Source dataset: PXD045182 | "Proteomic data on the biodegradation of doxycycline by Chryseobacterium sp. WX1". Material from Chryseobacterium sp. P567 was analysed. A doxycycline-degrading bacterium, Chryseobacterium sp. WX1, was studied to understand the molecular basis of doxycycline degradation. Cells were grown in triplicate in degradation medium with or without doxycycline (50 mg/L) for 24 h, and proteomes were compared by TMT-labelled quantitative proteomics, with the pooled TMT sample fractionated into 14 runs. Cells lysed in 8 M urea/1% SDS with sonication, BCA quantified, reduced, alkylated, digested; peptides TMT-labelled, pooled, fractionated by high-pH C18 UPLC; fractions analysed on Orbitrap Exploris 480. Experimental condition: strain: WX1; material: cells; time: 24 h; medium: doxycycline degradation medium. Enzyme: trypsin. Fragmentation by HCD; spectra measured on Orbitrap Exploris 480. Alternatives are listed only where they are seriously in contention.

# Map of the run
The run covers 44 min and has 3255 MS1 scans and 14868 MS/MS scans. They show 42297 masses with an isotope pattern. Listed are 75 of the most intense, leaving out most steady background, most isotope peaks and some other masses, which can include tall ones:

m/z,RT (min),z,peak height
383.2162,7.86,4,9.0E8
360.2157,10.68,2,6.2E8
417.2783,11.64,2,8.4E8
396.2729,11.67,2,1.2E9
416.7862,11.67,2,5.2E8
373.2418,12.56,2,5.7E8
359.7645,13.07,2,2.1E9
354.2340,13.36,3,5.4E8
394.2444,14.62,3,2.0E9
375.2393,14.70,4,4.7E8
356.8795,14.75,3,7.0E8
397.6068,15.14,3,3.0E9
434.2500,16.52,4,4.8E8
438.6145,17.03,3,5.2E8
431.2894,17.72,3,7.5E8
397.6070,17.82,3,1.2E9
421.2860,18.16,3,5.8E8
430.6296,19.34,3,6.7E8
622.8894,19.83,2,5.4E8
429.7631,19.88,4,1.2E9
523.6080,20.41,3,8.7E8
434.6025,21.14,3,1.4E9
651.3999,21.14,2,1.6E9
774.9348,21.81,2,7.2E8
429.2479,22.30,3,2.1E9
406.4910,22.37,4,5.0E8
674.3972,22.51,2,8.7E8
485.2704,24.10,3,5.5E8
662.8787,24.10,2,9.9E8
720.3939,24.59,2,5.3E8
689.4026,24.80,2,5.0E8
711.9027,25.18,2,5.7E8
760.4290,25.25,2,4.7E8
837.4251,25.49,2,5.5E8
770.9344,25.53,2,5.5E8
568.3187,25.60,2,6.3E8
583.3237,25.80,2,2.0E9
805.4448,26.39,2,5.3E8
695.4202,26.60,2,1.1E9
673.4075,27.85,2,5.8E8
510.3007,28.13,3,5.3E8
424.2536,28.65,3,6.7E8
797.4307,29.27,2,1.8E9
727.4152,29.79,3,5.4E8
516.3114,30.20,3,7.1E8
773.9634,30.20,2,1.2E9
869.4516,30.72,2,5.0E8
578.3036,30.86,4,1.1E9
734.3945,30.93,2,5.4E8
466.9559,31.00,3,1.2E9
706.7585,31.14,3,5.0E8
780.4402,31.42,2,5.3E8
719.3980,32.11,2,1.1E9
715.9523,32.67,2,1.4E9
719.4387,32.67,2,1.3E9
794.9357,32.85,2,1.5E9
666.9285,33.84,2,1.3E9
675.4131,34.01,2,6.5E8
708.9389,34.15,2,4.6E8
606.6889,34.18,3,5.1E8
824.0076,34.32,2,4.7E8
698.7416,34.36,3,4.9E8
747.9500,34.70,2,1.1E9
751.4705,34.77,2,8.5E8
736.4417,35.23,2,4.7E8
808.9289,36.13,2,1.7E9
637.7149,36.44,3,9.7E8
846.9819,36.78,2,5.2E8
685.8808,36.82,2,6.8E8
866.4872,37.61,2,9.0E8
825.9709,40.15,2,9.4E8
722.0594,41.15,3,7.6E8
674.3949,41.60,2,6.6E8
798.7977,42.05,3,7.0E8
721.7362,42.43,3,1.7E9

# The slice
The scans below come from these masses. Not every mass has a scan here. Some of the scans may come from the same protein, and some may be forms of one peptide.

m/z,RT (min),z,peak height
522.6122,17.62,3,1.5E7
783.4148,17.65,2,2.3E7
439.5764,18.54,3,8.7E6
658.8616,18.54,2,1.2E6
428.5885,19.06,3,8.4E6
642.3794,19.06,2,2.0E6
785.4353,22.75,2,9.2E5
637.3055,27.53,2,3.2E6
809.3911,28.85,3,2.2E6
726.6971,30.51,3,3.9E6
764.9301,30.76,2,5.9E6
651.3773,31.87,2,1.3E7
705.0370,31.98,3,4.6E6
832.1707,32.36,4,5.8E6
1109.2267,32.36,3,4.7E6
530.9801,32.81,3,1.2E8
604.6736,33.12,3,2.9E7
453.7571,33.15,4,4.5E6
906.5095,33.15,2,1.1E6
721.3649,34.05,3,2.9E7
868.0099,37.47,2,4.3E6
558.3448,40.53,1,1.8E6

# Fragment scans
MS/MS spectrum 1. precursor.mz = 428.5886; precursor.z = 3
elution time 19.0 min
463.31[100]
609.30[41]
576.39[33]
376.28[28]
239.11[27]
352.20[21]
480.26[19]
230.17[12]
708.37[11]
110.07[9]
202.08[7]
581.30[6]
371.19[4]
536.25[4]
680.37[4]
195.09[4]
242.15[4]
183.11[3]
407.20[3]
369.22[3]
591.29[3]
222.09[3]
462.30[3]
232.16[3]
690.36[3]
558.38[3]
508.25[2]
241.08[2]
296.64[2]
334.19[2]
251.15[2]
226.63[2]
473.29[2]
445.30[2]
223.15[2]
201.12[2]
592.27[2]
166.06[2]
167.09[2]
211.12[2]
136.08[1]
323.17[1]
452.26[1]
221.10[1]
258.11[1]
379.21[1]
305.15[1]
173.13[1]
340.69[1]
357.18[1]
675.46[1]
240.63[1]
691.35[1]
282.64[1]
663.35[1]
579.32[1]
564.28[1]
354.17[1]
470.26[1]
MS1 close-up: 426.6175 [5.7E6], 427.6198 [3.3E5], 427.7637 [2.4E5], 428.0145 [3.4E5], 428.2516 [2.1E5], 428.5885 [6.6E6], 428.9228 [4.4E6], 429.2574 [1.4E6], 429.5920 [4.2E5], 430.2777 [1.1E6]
Suggested sequence: THLQEVISK[+229.1629] (confidence 99%)
What each peak is:
110.07  imm(H)
173.13  IS-CO internal
183.11  IS-H2O internal
201.12  IS internal
211.12  a2
221.10  b2-H2O
223.15  y2-H2O²⁺
230.17  intact tag
232.16  y2²⁺
239.11  b2
240.63  b4²⁺
242.15  LQ internal
251.15  HL internal
258.11  QE internal
296.64  b5-NH3²⁺
305.15  b5²⁺
334.19  b3-H2O
352.20  b3
357.18  QEV internal
371.19  LQE internal
376.28  y1
379.21  HLQ internal
445.30  y2-H2O
452.26  a4
463.31  y2
470.26  LQEV internal
480.26  b4
508.25  HLQE internal
558.38  y3-H2O
576.39  y3
581.30  a5
591.29  b5-H2O
592.27  b5-NH3
609.30  b5
675.46  y4
680.37  a6
690.36  b6-H2O
708.37  b6

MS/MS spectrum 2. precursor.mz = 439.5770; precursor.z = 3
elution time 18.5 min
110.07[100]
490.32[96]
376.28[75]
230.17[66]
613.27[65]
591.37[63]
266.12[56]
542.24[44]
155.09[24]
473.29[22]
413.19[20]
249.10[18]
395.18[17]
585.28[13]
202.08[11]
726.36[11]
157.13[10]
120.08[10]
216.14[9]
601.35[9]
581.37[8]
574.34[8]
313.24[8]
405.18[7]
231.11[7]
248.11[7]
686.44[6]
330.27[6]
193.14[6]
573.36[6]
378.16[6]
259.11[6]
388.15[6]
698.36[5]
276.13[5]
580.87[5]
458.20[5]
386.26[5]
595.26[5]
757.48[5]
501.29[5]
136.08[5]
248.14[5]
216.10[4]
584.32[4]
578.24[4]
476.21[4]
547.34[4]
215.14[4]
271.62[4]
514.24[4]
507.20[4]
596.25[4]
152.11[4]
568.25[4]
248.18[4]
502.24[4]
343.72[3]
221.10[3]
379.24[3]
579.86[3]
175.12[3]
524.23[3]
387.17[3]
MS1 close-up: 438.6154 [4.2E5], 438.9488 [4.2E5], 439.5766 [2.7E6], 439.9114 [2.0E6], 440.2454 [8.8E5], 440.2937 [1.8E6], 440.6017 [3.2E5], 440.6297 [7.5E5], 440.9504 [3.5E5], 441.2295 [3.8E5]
Suggested sequence: HQFEALTNK[+229.1629] (confidence 99%)
What each peak is:
110.07  imm(H)
120.08  imm(F)
215.14  LT internal
216.10  TN internal
230.17  intact tag
248.11  b2-H2O
248.14  QF-CO internal
249.10  b2-NH3
266.12  b2
271.62  b4²⁺
276.13  QF internal
343.72  y4-H2O²⁺
376.28  y1
379.24  y5-H2O²⁺
387.17  QFE-H2O internal
395.18  b3-H2O
405.18  QFE internal
413.19  b3
473.29  y2-NH3
476.21  QFEA internal
490.32  y2
514.24  a4
524.23  b4-H2O
542.24  b4
573.36  y3-H2O
574.34  y3-NH3
585.28  a5
591.37  y3
595.26  b5-H2O
596.25  b5-NH3
613.27  b5
686.44  y4-H2O
698.36  a6
726.36  b6
757.48  y5-H2O

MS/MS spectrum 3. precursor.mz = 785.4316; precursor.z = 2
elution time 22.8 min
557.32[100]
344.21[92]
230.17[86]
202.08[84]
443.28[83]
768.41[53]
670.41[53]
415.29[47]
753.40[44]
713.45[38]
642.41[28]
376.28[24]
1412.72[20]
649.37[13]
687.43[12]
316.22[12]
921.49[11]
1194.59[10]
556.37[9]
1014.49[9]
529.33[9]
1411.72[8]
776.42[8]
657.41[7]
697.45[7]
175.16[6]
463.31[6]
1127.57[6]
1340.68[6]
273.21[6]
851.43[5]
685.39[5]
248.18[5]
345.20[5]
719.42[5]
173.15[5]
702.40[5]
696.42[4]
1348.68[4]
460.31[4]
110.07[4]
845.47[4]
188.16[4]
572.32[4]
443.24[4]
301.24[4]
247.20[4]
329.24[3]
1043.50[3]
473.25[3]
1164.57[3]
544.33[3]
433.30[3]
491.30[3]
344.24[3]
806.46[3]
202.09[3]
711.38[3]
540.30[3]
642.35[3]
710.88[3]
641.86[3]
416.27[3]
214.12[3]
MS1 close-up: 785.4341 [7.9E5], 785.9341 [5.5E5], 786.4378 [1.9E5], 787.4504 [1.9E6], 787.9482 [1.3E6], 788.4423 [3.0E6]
Suggested sequence: [+229.1629]-GGVIYSDSADK[+229.1629] (confidence 99%)
What each peak is:
230.17  intact tag
316.22  a2
344.21  b2
376.28  y1
415.29  a3
443.28  b3
491.30  y2
544.33  y3-H2O
556.37  b4
649.37  y4
719.42  b5
776.42  precursor-H2O²⁺
806.46  b6
851.43  y6
921.49  b7
1014.49  y7
1127.57  y8
1194.59  b10

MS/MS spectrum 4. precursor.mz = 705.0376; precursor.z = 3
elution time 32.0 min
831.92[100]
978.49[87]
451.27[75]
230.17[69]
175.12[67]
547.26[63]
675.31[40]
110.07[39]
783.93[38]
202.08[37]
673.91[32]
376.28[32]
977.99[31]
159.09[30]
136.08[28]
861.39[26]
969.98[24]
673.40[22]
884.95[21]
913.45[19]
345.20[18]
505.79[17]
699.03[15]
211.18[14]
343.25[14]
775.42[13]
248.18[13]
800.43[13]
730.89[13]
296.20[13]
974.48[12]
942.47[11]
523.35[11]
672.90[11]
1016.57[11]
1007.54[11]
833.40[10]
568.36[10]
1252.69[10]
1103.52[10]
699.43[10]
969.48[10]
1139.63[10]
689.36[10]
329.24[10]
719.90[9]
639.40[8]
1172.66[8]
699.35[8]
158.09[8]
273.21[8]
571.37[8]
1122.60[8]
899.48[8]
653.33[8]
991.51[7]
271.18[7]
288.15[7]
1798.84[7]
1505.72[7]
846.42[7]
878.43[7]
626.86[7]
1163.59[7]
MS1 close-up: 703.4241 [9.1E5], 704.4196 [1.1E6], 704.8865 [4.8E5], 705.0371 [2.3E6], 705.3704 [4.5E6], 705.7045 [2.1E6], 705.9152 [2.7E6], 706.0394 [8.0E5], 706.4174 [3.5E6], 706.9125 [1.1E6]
Suggested sequence: [+229.1629]-DSDQWIEK[+229.1629]SDYLR (confidence 99%)
What each peak is:
136.08  imm(Y)
158.09  y1-NH3
159.09  imm(W)
175.12  y1
230.17  intact tag
271.18  y2-NH3
345.20  b1
451.27  y3
505.79  y6²⁺
547.26  b3
626.86  y8²⁺
653.33  y5
675.31  b4
689.36  EK[+229.1629]SD internal
699.03  precursor-H2O³⁺
699.35  precursor-NH3³⁺
719.90  y9²⁺
730.89  b8²⁺
775.42  y10-NH3²⁺
783.93  y10²⁺
831.92  b10²⁺
833.40  a5
861.39  b5
884.95  y12²⁺
913.45  b11²⁺
974.48  b6
1103.52  b7
1122.60  y7-NH3
1139.63  y7

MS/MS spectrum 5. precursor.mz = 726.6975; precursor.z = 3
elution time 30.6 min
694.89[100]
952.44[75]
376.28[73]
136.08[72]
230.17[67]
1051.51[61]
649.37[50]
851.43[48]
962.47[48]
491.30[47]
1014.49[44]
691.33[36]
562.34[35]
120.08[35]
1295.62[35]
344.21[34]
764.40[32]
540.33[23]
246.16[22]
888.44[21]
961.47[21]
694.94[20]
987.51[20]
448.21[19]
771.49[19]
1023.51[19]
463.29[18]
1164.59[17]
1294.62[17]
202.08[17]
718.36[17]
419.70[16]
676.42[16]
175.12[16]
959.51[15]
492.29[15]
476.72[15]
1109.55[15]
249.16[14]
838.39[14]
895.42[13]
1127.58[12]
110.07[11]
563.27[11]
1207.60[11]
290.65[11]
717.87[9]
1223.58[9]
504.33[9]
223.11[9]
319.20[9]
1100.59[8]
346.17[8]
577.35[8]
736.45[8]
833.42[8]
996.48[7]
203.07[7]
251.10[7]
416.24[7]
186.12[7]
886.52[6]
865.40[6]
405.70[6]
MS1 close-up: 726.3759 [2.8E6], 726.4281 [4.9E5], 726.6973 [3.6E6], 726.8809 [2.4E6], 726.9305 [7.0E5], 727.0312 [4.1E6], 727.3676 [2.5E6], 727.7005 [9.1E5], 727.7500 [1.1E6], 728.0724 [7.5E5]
Relative to scan 3, this peptide measures about 608.22 Da heavier. The peaks in common include scan 3's y1, y2, y4, y6, y7 and y8. Shifted by that mass: that scan's b2 to 952.44 (b7 here), b3 to 1051.51 (b8 here), b4 to 1164.59 (b9 here).
Suggested sequence: [+229.1629]-GEM[+15.9949]QFGGVIYSDSADK[+229.1629] (confidence 99%)
What each peak is:
120.08  imm(F)
136.08  imm(Y)
203.07  SD internal
223.11  YS-CO internal
230.17  intact tag
246.16  y2²⁺
251.10  YS internal
376.28  y1
416.24  b2
491.30  y2
562.34  y3
563.27  b3
649.37  y4
691.33  b4
764.40  y5
833.42  y6-H2O
838.39  b5
851.43  y6
888.44  b7-CH4SO
895.42  b6
952.44  b7
987.51  b8-CH4SO
996.48  y7-H2O
1014.49  y7
1023.51  a8
1051.51  b8
1100.59  b9-CH4SO
1127.58  y8
1164.59  b9

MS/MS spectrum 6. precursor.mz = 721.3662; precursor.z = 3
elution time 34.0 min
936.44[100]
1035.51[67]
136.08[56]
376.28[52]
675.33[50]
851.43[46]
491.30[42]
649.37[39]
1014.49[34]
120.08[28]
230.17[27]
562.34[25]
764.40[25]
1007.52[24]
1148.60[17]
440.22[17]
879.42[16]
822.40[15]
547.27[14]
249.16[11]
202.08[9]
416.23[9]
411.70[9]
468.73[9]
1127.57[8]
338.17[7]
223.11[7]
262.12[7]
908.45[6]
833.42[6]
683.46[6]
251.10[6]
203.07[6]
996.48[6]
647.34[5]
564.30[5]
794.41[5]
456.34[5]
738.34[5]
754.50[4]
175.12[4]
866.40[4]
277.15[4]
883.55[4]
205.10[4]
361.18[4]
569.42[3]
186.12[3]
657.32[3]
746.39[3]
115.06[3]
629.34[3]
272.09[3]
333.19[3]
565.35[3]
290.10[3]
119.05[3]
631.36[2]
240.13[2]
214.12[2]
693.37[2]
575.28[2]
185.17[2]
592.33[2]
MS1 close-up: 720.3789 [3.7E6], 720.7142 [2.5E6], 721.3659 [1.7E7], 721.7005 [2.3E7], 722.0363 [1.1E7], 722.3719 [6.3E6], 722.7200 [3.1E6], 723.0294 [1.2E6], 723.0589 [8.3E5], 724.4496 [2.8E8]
Relative to scan 5, this peptide measures about 15.99 Da lighter. The peaks in common include that scan's y1, y2, y3, y4, y5, y6, y7 and y8. Shifted by that mass: that scan's b3 to 547.27, b4 to 675.33, b5 to 822.40, b6 to 879.42, b7 to 936.44.
Suggested sequence: [+229.1629]-GEMQFGGVIYSDSADK[+229.1629] (confidence 99%)
What each peak is:
120.08  imm(F)
136.08  imm(Y)
203.07  SD internal
205.10  FG internal
214.12  GGV internal
223.11  YS-CO internal
230.17  intact tag
249.16  IY-CO internal
251.10  YS internal
262.12  FGG internal
272.09  SDS-H2O internal
277.15  IY internal
290.10  SDS internal
376.28  y1
416.23  b2
491.30  y2
547.27  b3
562.34  y3
631.36  y4-H2O
647.34  a4
649.37  y4
657.32  b4-H2O
675.33  b4
746.39  y5-H2O
764.40  y5
794.41  a5
822.40  b5
833.42  y6-H2O
851.43  y6
879.42  b6
908.45  a7
936.44  b7
996.48  y7-H2O
1007.52  a8
1014.49  y7
1035.51  b8
1127.57  y8
1148.60  b9

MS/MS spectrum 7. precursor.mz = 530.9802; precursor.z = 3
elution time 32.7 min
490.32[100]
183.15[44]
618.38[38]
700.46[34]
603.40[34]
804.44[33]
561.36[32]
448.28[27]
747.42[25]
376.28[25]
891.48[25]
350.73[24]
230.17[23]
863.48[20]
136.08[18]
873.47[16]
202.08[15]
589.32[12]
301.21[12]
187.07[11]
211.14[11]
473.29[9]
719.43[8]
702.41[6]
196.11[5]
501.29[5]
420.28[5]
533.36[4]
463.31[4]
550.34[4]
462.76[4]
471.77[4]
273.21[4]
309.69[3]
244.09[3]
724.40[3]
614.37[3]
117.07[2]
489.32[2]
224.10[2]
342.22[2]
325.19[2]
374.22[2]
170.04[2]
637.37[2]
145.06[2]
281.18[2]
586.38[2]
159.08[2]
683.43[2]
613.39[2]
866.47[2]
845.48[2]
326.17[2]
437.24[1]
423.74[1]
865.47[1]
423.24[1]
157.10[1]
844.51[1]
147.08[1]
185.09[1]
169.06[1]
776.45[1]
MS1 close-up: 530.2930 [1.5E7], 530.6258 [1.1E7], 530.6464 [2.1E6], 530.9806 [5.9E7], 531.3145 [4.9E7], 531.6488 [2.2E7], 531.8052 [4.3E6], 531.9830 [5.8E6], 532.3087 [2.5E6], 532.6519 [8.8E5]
Suggested sequence: [+229.1629]-AFLGEGSPINK[+229.1629] (confidence 99%)
What each peak is:
117.07  GS-CO internal
145.06  GS internal
157.10  SP-CO internal
159.08  GE-CO internal
169.06  GE-H2O internal
183.15  PI-CO internal
185.09  SP internal
187.07  GE internal
211.14  PI internal
230.17  intact tag
244.09  GEG internal
273.21  a1
301.21  b1
325.19  PIN internal
342.22  y4-NH3²⁺
350.73  y4²⁺
376.28  y1
420.28  a2
448.28  b2
473.29  y2-NH3
490.32  y2
533.36  a3
561.36  b3
586.38  y3-NH3
603.40  y3
618.38  b4
683.43  y4-NH3
700.46  y4
719.43  a5
747.42  b5
776.45  a6
804.44  b6
844.51  y6
863.48  a7
873.47  b7-H2O
891.48  b7

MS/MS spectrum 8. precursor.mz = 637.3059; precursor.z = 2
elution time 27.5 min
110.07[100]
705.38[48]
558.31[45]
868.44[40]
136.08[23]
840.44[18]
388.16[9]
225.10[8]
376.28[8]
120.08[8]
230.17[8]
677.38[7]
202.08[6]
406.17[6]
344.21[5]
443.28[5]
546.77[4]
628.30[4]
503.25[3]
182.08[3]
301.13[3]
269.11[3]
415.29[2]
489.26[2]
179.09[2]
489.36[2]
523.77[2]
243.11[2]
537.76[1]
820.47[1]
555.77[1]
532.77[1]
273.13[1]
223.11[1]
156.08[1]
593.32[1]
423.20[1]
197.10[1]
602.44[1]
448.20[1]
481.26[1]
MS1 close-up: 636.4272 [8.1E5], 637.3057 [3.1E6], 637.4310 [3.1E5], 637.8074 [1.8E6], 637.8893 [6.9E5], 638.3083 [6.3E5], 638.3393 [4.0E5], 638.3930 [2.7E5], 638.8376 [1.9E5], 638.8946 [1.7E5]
Suggested sequence: [+229.1629]-NVDFYHSY (confidence 99%)
What each peak is:
110.07  imm(H)
120.08  imm(F)
136.08  imm(Y)
182.08  y1
197.10  HS-CO internal
225.10  HS internal
230.17  intact tag
269.11  y2
273.13  YH-CO internal
301.13  YH internal
344.21  b1
388.16  y3-H2O
406.17  y3
415.29  a2
443.28  b2
448.20  FYH internal
503.25  b6²⁺
537.76  b7-H2O²⁺
546.77  b7²⁺
558.31  b3
628.30  precursor-H2O²⁺
677.38  a4
705.38  b4
840.44  a5
868.44  b5

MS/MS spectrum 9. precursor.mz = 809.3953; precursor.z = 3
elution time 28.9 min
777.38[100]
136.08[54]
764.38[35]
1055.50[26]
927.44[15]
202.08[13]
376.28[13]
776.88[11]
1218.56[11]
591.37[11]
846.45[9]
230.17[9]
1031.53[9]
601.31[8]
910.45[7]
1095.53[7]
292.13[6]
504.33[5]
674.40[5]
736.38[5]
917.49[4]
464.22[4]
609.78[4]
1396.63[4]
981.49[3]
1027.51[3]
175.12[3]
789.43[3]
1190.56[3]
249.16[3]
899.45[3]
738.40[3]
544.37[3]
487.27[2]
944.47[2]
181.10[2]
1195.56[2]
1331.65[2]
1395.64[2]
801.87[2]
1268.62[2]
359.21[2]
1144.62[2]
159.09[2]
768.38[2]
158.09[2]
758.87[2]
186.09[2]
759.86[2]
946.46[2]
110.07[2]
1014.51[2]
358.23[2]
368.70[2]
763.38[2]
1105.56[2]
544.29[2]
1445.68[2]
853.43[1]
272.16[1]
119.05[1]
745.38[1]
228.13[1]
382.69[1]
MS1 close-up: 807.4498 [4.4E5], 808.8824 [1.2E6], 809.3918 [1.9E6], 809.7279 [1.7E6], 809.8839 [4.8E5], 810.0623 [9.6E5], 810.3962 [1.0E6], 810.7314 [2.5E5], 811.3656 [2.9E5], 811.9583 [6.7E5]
Suggested sequence: [+229.1629]-QEGGYYQYINAGDM[+15.9949]SQK[+229.1629] (confidence 99%)
What each peak is:
136.08  imm(Y)
158.09  NA-CO internal
186.09  NA internal
228.13  IN internal
230.17  intact tag
292.13  YQ internal
358.23  b1
376.28  y1
487.27  b2
504.33  y2
544.29  b3
591.37  y3
601.31  b4
674.40  y4-CH4SO
736.38  a5
738.40  y4
764.38  b5
789.43  y5-CH4SO
846.45  y6-CH4SO
853.43  y5
899.45  a6
910.45  y6
917.49  y7-CH4SO
927.44  b6
981.49  y7
1027.51  a7
1031.53  y8-CH4SO
1055.50  b7
1095.53  y8
1144.62  y9-CH4SO
1190.56  a8
1218.56  b8
1331.65  b9
1445.68  b10

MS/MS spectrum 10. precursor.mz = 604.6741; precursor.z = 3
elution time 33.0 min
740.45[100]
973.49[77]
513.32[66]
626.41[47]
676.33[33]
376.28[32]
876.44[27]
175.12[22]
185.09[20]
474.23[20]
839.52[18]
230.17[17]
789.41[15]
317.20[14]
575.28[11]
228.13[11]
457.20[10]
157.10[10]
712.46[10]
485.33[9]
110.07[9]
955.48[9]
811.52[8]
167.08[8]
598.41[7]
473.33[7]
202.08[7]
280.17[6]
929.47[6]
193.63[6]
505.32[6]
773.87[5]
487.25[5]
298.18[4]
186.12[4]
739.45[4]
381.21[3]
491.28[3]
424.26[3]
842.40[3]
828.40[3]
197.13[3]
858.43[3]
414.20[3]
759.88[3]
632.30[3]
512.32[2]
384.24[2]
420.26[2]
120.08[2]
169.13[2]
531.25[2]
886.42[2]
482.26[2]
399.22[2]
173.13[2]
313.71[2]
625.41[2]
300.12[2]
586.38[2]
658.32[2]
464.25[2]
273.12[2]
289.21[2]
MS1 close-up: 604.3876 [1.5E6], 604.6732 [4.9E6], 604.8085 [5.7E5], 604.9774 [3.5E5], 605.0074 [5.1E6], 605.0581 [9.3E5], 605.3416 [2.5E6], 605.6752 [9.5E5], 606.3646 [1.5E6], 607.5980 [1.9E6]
Suggested sequence: [+229.1629]-SPVINVPSITTPSDR (confidence 99%)
What each peak is:
157.10  PS-CO internal
167.08  PS-H2O internal
169.13  PV-CO internal
175.12  y1
185.09  PS internal
197.13  PV internal
228.13  IN internal
230.17  intact tag
273.12  y2-NH3
280.17  PSI-H2O internal
289.21  a1
298.18  PSI internal
300.12  PSD internal
317.20  b1
399.22  PSIT internal
424.26  PVIN internal
457.20  y4-NH3
474.23  y4
485.33  a3
487.25  y9²⁺
513.32  b3
575.28  y5
598.41  a4
626.41  b4
658.32  y6-H2O
676.33  y6
712.46  a5
740.45  b5
789.41  y7
811.52  a6
839.52  b6
858.43  y8-H2O
876.44  y8
955.48  y9-H2O
973.49  y9

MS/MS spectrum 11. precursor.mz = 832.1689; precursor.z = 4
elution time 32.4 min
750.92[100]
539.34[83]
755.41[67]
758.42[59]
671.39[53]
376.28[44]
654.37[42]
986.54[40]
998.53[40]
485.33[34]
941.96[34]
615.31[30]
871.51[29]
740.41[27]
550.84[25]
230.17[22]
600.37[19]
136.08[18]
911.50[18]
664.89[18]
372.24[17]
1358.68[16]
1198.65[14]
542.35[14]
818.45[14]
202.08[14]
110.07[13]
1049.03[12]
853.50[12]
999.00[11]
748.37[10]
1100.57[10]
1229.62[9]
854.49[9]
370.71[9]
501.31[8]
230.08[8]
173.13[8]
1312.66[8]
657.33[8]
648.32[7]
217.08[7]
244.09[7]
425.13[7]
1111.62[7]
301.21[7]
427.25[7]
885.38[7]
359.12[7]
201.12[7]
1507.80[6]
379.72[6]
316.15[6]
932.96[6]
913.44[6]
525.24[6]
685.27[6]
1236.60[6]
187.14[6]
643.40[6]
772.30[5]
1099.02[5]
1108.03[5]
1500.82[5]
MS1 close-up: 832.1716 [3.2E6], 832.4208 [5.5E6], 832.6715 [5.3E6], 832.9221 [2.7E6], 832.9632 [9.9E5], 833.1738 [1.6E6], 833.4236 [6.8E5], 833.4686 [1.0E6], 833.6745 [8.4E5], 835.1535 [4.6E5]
Suggested sequence: [+229.1629]-AAIGESIDNETLGGATTHC[+57.0215]SISGVTDYK[+229.1629] (confidence 99%)
What each peak is:
110.07  imm(H)
136.08  imm(Y)
173.13  SI-CO internal
201.12  SI internal
217.08  ES internal
230.08  DN internal
230.17  intact tag
244.09  NE internal
301.21  b1
316.15  SID internal
359.12  DNE internal
372.24  b2
376.28  y1
485.33  b3
539.34  y2
542.35  b4
643.40  a5
654.37  y3
671.39  b5
740.41  b6-H2O
748.37  y11²⁺
755.41  y4
758.42  b6
853.50  b7-H2O
854.49  y5
871.51  b7
911.50  y6
913.44  y15²⁺
932.96  y16-H2O²⁺
941.96  y16²⁺
986.54  b8
998.53  y7
1049.03  y18²⁺
1099.02  b20-H2O²⁺
1108.03  b20²⁺
1111.62  y8
1198.65  y9
1229.62  b10
1236.60  b23²⁺
1312.66  b11-H2O
1358.68  y10

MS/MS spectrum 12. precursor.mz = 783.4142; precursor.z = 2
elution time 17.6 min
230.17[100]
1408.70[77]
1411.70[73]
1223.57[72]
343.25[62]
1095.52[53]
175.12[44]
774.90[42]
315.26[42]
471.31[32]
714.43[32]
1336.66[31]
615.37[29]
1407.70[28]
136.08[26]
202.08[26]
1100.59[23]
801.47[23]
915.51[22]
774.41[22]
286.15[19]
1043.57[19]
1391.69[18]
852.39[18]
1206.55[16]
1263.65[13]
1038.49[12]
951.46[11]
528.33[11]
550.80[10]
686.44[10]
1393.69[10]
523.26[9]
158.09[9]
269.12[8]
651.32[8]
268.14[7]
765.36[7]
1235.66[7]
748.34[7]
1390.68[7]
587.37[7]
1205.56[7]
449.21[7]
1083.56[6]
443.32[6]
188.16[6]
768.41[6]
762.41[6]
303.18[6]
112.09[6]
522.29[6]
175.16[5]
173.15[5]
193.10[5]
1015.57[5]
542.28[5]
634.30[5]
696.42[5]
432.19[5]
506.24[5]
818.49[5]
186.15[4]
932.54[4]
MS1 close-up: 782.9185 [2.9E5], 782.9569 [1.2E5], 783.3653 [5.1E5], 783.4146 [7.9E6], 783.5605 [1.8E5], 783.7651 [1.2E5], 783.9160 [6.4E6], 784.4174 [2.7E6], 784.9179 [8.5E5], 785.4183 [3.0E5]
Suggested sequence: [+229.1629]-LQGSVSNQGYQR (confidence 99%)
What each peak is:
112.09  imm(R-NH3)
136.08  imm(Y)
158.09  y1-NH3
175.12  y1
230.17  intact tag
286.15  y2-NH3
303.18  y2
315.26  a1
343.25  b1
443.32  a2
449.21  y3-NH3
471.31  b2
506.24  y4-NH3
523.26  y4
528.33  b3
587.37  a4
615.37  b4
634.30  y5-NH3
651.32  y5
686.44  a5
696.42  b5-H2O
714.43  b5
748.34  y6-NH3
765.36  y6
774.41  precursor-H2O²⁺
774.90  precursor-NH3²⁺
801.47  b6
852.39  y7
915.51  b7
951.46  y8
1015.57  a8
1038.49  y9
1043.57  b8
1083.56  b9-NH3
1095.52  y10
1100.59  b9
1205.56  y11-H2O
1206.55  y11-NH3
1223.57  y11
1235.66  a10
1263.65  b10

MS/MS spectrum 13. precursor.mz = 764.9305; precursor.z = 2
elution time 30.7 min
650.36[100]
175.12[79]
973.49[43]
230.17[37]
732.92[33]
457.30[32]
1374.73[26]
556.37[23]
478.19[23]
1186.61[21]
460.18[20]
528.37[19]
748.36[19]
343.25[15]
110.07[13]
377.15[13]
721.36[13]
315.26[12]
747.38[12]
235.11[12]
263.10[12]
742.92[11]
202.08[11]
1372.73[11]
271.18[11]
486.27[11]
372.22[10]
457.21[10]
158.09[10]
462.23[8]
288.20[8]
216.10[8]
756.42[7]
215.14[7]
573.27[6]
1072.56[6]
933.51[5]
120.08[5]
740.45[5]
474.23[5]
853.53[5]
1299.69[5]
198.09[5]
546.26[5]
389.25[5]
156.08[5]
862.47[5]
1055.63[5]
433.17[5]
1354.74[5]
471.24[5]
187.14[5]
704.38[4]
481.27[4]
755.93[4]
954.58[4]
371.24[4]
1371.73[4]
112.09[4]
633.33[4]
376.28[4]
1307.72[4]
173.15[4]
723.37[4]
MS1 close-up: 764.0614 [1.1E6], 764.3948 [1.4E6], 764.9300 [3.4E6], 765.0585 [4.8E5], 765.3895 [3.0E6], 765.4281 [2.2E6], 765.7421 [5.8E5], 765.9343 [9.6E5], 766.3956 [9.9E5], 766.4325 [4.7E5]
Against scan 10, this peptide measures about 283.15 Da lighter. Shared peaks include scan 10's y1, y4 and y9. Moved by the same mass: that scan's b4 to 343.25 (b1 here), b5 to 457.30 (b2 here), b6 to 556.37 (b3 here).
Suggested sequence: [+229.1629]-INVPSITTPSDR (confidence 99%)
What each peak is:
112.09  imm(R-NH3)
158.09  y1-NH3
175.12  y1
230.17  intact tag
315.26  a1
343.25  b1
457.21  y4-NH3
457.30  b2
474.23  y4
528.37  a3
556.37  b3
740.45  b5
755.93  precursor-H2O²⁺
756.42  precursor-NH3²⁺
853.53  b6
954.58  b7
973.49  y9
1055.63  b8
1072.56  y10
1186.61  y11
1354.74  b11

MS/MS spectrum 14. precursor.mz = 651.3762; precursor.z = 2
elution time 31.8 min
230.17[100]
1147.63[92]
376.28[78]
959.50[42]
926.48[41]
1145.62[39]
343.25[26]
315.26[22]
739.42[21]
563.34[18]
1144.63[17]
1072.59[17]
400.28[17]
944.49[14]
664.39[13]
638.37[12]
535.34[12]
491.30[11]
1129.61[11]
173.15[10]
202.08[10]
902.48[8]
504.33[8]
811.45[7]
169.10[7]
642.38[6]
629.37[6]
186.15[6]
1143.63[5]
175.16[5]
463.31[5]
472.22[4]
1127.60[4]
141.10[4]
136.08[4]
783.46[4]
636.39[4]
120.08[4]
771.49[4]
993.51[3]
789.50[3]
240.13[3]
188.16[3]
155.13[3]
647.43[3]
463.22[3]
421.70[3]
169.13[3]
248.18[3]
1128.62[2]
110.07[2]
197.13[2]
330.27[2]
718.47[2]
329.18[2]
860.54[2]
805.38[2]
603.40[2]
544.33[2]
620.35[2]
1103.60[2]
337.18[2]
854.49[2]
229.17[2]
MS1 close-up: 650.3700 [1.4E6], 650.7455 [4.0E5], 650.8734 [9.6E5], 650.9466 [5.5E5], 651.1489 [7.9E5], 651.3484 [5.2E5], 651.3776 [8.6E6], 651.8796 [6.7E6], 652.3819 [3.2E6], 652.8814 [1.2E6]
Suggested sequence: [+229.1629]-LGYTFDK[+229.1629] (confidence 99%)
What each peak is:
120.08  imm(F)
136.08  imm(Y)
230.17  intact tag
315.26  a1
343.25  b1
376.28  y1
400.28  b2
491.30  y2
535.34  a3
563.34  b3
636.39  a4
638.37  y3
642.38  precursor-H2O²⁺
664.39  b4
739.42  y4
783.46  a5
811.45  b5
902.48  y5
926.48  b6
959.50  y6

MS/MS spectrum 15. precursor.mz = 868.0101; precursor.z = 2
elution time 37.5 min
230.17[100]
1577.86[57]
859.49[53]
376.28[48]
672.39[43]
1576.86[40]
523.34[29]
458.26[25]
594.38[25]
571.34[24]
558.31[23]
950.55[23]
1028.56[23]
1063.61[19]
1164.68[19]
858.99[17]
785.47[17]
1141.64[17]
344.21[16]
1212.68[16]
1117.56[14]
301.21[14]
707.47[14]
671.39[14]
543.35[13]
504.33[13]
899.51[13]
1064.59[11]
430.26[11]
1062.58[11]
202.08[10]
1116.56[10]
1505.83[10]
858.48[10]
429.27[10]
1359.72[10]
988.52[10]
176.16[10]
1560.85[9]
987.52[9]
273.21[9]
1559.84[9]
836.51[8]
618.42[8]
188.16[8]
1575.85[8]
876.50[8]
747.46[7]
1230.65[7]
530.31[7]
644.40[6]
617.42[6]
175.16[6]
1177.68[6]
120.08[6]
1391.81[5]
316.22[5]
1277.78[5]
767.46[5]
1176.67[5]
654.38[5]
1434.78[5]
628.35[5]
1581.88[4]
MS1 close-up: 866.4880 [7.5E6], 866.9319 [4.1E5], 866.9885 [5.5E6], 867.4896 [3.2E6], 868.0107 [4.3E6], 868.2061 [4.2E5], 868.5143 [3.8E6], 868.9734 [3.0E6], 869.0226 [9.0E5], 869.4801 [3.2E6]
Suggested sequence: [+229.1629]-NNLTINELAFK[+229.1629] (confidence 99%)
What each peak is:
120.08  imm(F)
230.17  intact tag
316.22  a1
344.21  b1
376.28  y1
430.26  a2
458.26  b2
523.34  y2
543.35  a3
571.34  b3
594.38  y3
644.40  a4
654.38  b4-H2O
672.39  b4
707.47  y4
767.46  b5-H2O
785.47  b5
836.51  y5
859.49  precursor-NH3²⁺
899.51  b6
950.55  y6
1028.56  b7
1141.64  b8
1164.68  y8
1212.68  b9
1277.78  y9
1391.81  y10

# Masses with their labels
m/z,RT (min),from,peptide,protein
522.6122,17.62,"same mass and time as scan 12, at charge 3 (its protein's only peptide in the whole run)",[+229.1629]-LQGSVSNQGYQR,TonB-dependent receptor (A0AAD0YY40) (rests on one peptide)
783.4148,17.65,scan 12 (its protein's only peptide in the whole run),[+229.1629]-LQGSVSNQGYQR,TonB-dependent receptor (A0AAD0YY40) (rests on one peptide)
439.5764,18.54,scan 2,HQFEALTNK[+229.1629],rpoN
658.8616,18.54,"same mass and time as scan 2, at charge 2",HQFEALTNK[+229.1629],rpoN
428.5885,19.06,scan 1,THLQEVISK[+229.1629],rpoN
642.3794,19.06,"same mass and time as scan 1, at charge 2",THLQEVISK[+229.1629],rpoN
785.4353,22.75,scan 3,[+229.1629]-GGVIYSDSADK[+229.1629],Acyl-CoA carboxylase subunit beta (A0A411DPF5)
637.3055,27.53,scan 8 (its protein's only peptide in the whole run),[+229.1629]-NVDFYHSY,Outer membrane protein beta-barrel domain-containing protein (A0A411DP31) (rests on one peptide)
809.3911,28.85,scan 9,[+229.1629]-QEGGYYQYINAGDM[+15.9949]SQK[+229.1629],SusC/RagA family TonB-linked outer membrane protein (A0A411DJ50)
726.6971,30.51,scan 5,[+229.1629]-GEM[+15.9949]QFGGVIYSDSADK[+229.1629],Acyl-CoA carboxylase subunit beta (A0A411DPF5)
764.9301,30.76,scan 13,[+229.1629]-INVPSITTPSDR,SusC/RagA family TonB-linked outer membrane protein (A0A411DJ50)
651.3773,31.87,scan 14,[+229.1629]-LGYTFDK[+229.1629],SusC/RagA family TonB-linked outer membrane protein (A0A411DJ50)
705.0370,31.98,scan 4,[+229.1629]-DSDQWIEK[+229.1629]SDYLR,SusC/RagA family TonB-linked outer membrane protein (A0A411DJ50)
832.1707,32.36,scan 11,[+229.1629]-AAIGESIDNETLGGATTHC[+57.0215]SISGVTDYK[+229.1629],Acyl-CoA carboxylase subunit beta (A0A411DPF5)
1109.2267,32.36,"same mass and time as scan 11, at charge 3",[+229.1629]-AAIGESIDNETLGGATTHC[+57.0215]SISGVTDYK[+229.1629],Acyl-CoA carboxylase subunit beta (A0A411DPF5)
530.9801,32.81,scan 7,[+229.1629]-AFLGEGSPINK[+229.1629],SusC/RagA family TonB-linked outer membrane protein (A0A411DJ50)
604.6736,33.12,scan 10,[+229.1629]-SPVINVPSITTPSDR,SusC/RagA family TonB-linked outer membrane protein (A0A411DJ50)
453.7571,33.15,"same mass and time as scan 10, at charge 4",[+229.1629]-SPVINVPSITTPSDR,SusC/RagA family TonB-linked outer membrane protein (A0A411DJ50)
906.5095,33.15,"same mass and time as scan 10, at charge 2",[+229.1629]-SPVINVPSITTPSDR,SusC/RagA family TonB-linked outer membrane protein (A0A411DJ50)
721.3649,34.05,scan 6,[+229.1629]-GEMQFGGVIYSDSADK[+229.1629],Acyl-CoA carboxylase subunit beta (A0A411DPF5)
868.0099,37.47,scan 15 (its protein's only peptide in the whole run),[+229.1629]-NNLTINELAFK[+229.1629],XRE family transcriptional regulator (A0A411DS86) (rests on one peptide)
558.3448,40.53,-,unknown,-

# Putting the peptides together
- Scans 1 and 2: 2 peptides of RNA polymerase sigma-54 factor (rpoN, A0A411DJT4, Chryseobacterium indologenes). These scans cover residues 222-230 and 433-441 of its 487 residues.
- Scans 3, 5, 6 and 11: 3 peptides of Acyl-CoA carboxylase subunit beta (EU348_13850, A0A411DPF5, Chryseobacterium indologenes). These scans cover residues 213-240 and 346-361 of its 542 residues.
- Scans 4, 7, 9, 10, 13 and 14: 6 peptides of SusC/RagA family TonB-linked outer membrane protein (EU348_04210, A0A411DJ50, Chryseobacterium indologenes). These scans cover residues 464-478, 647-663, 839-851 and 857-874 of its 931 residues.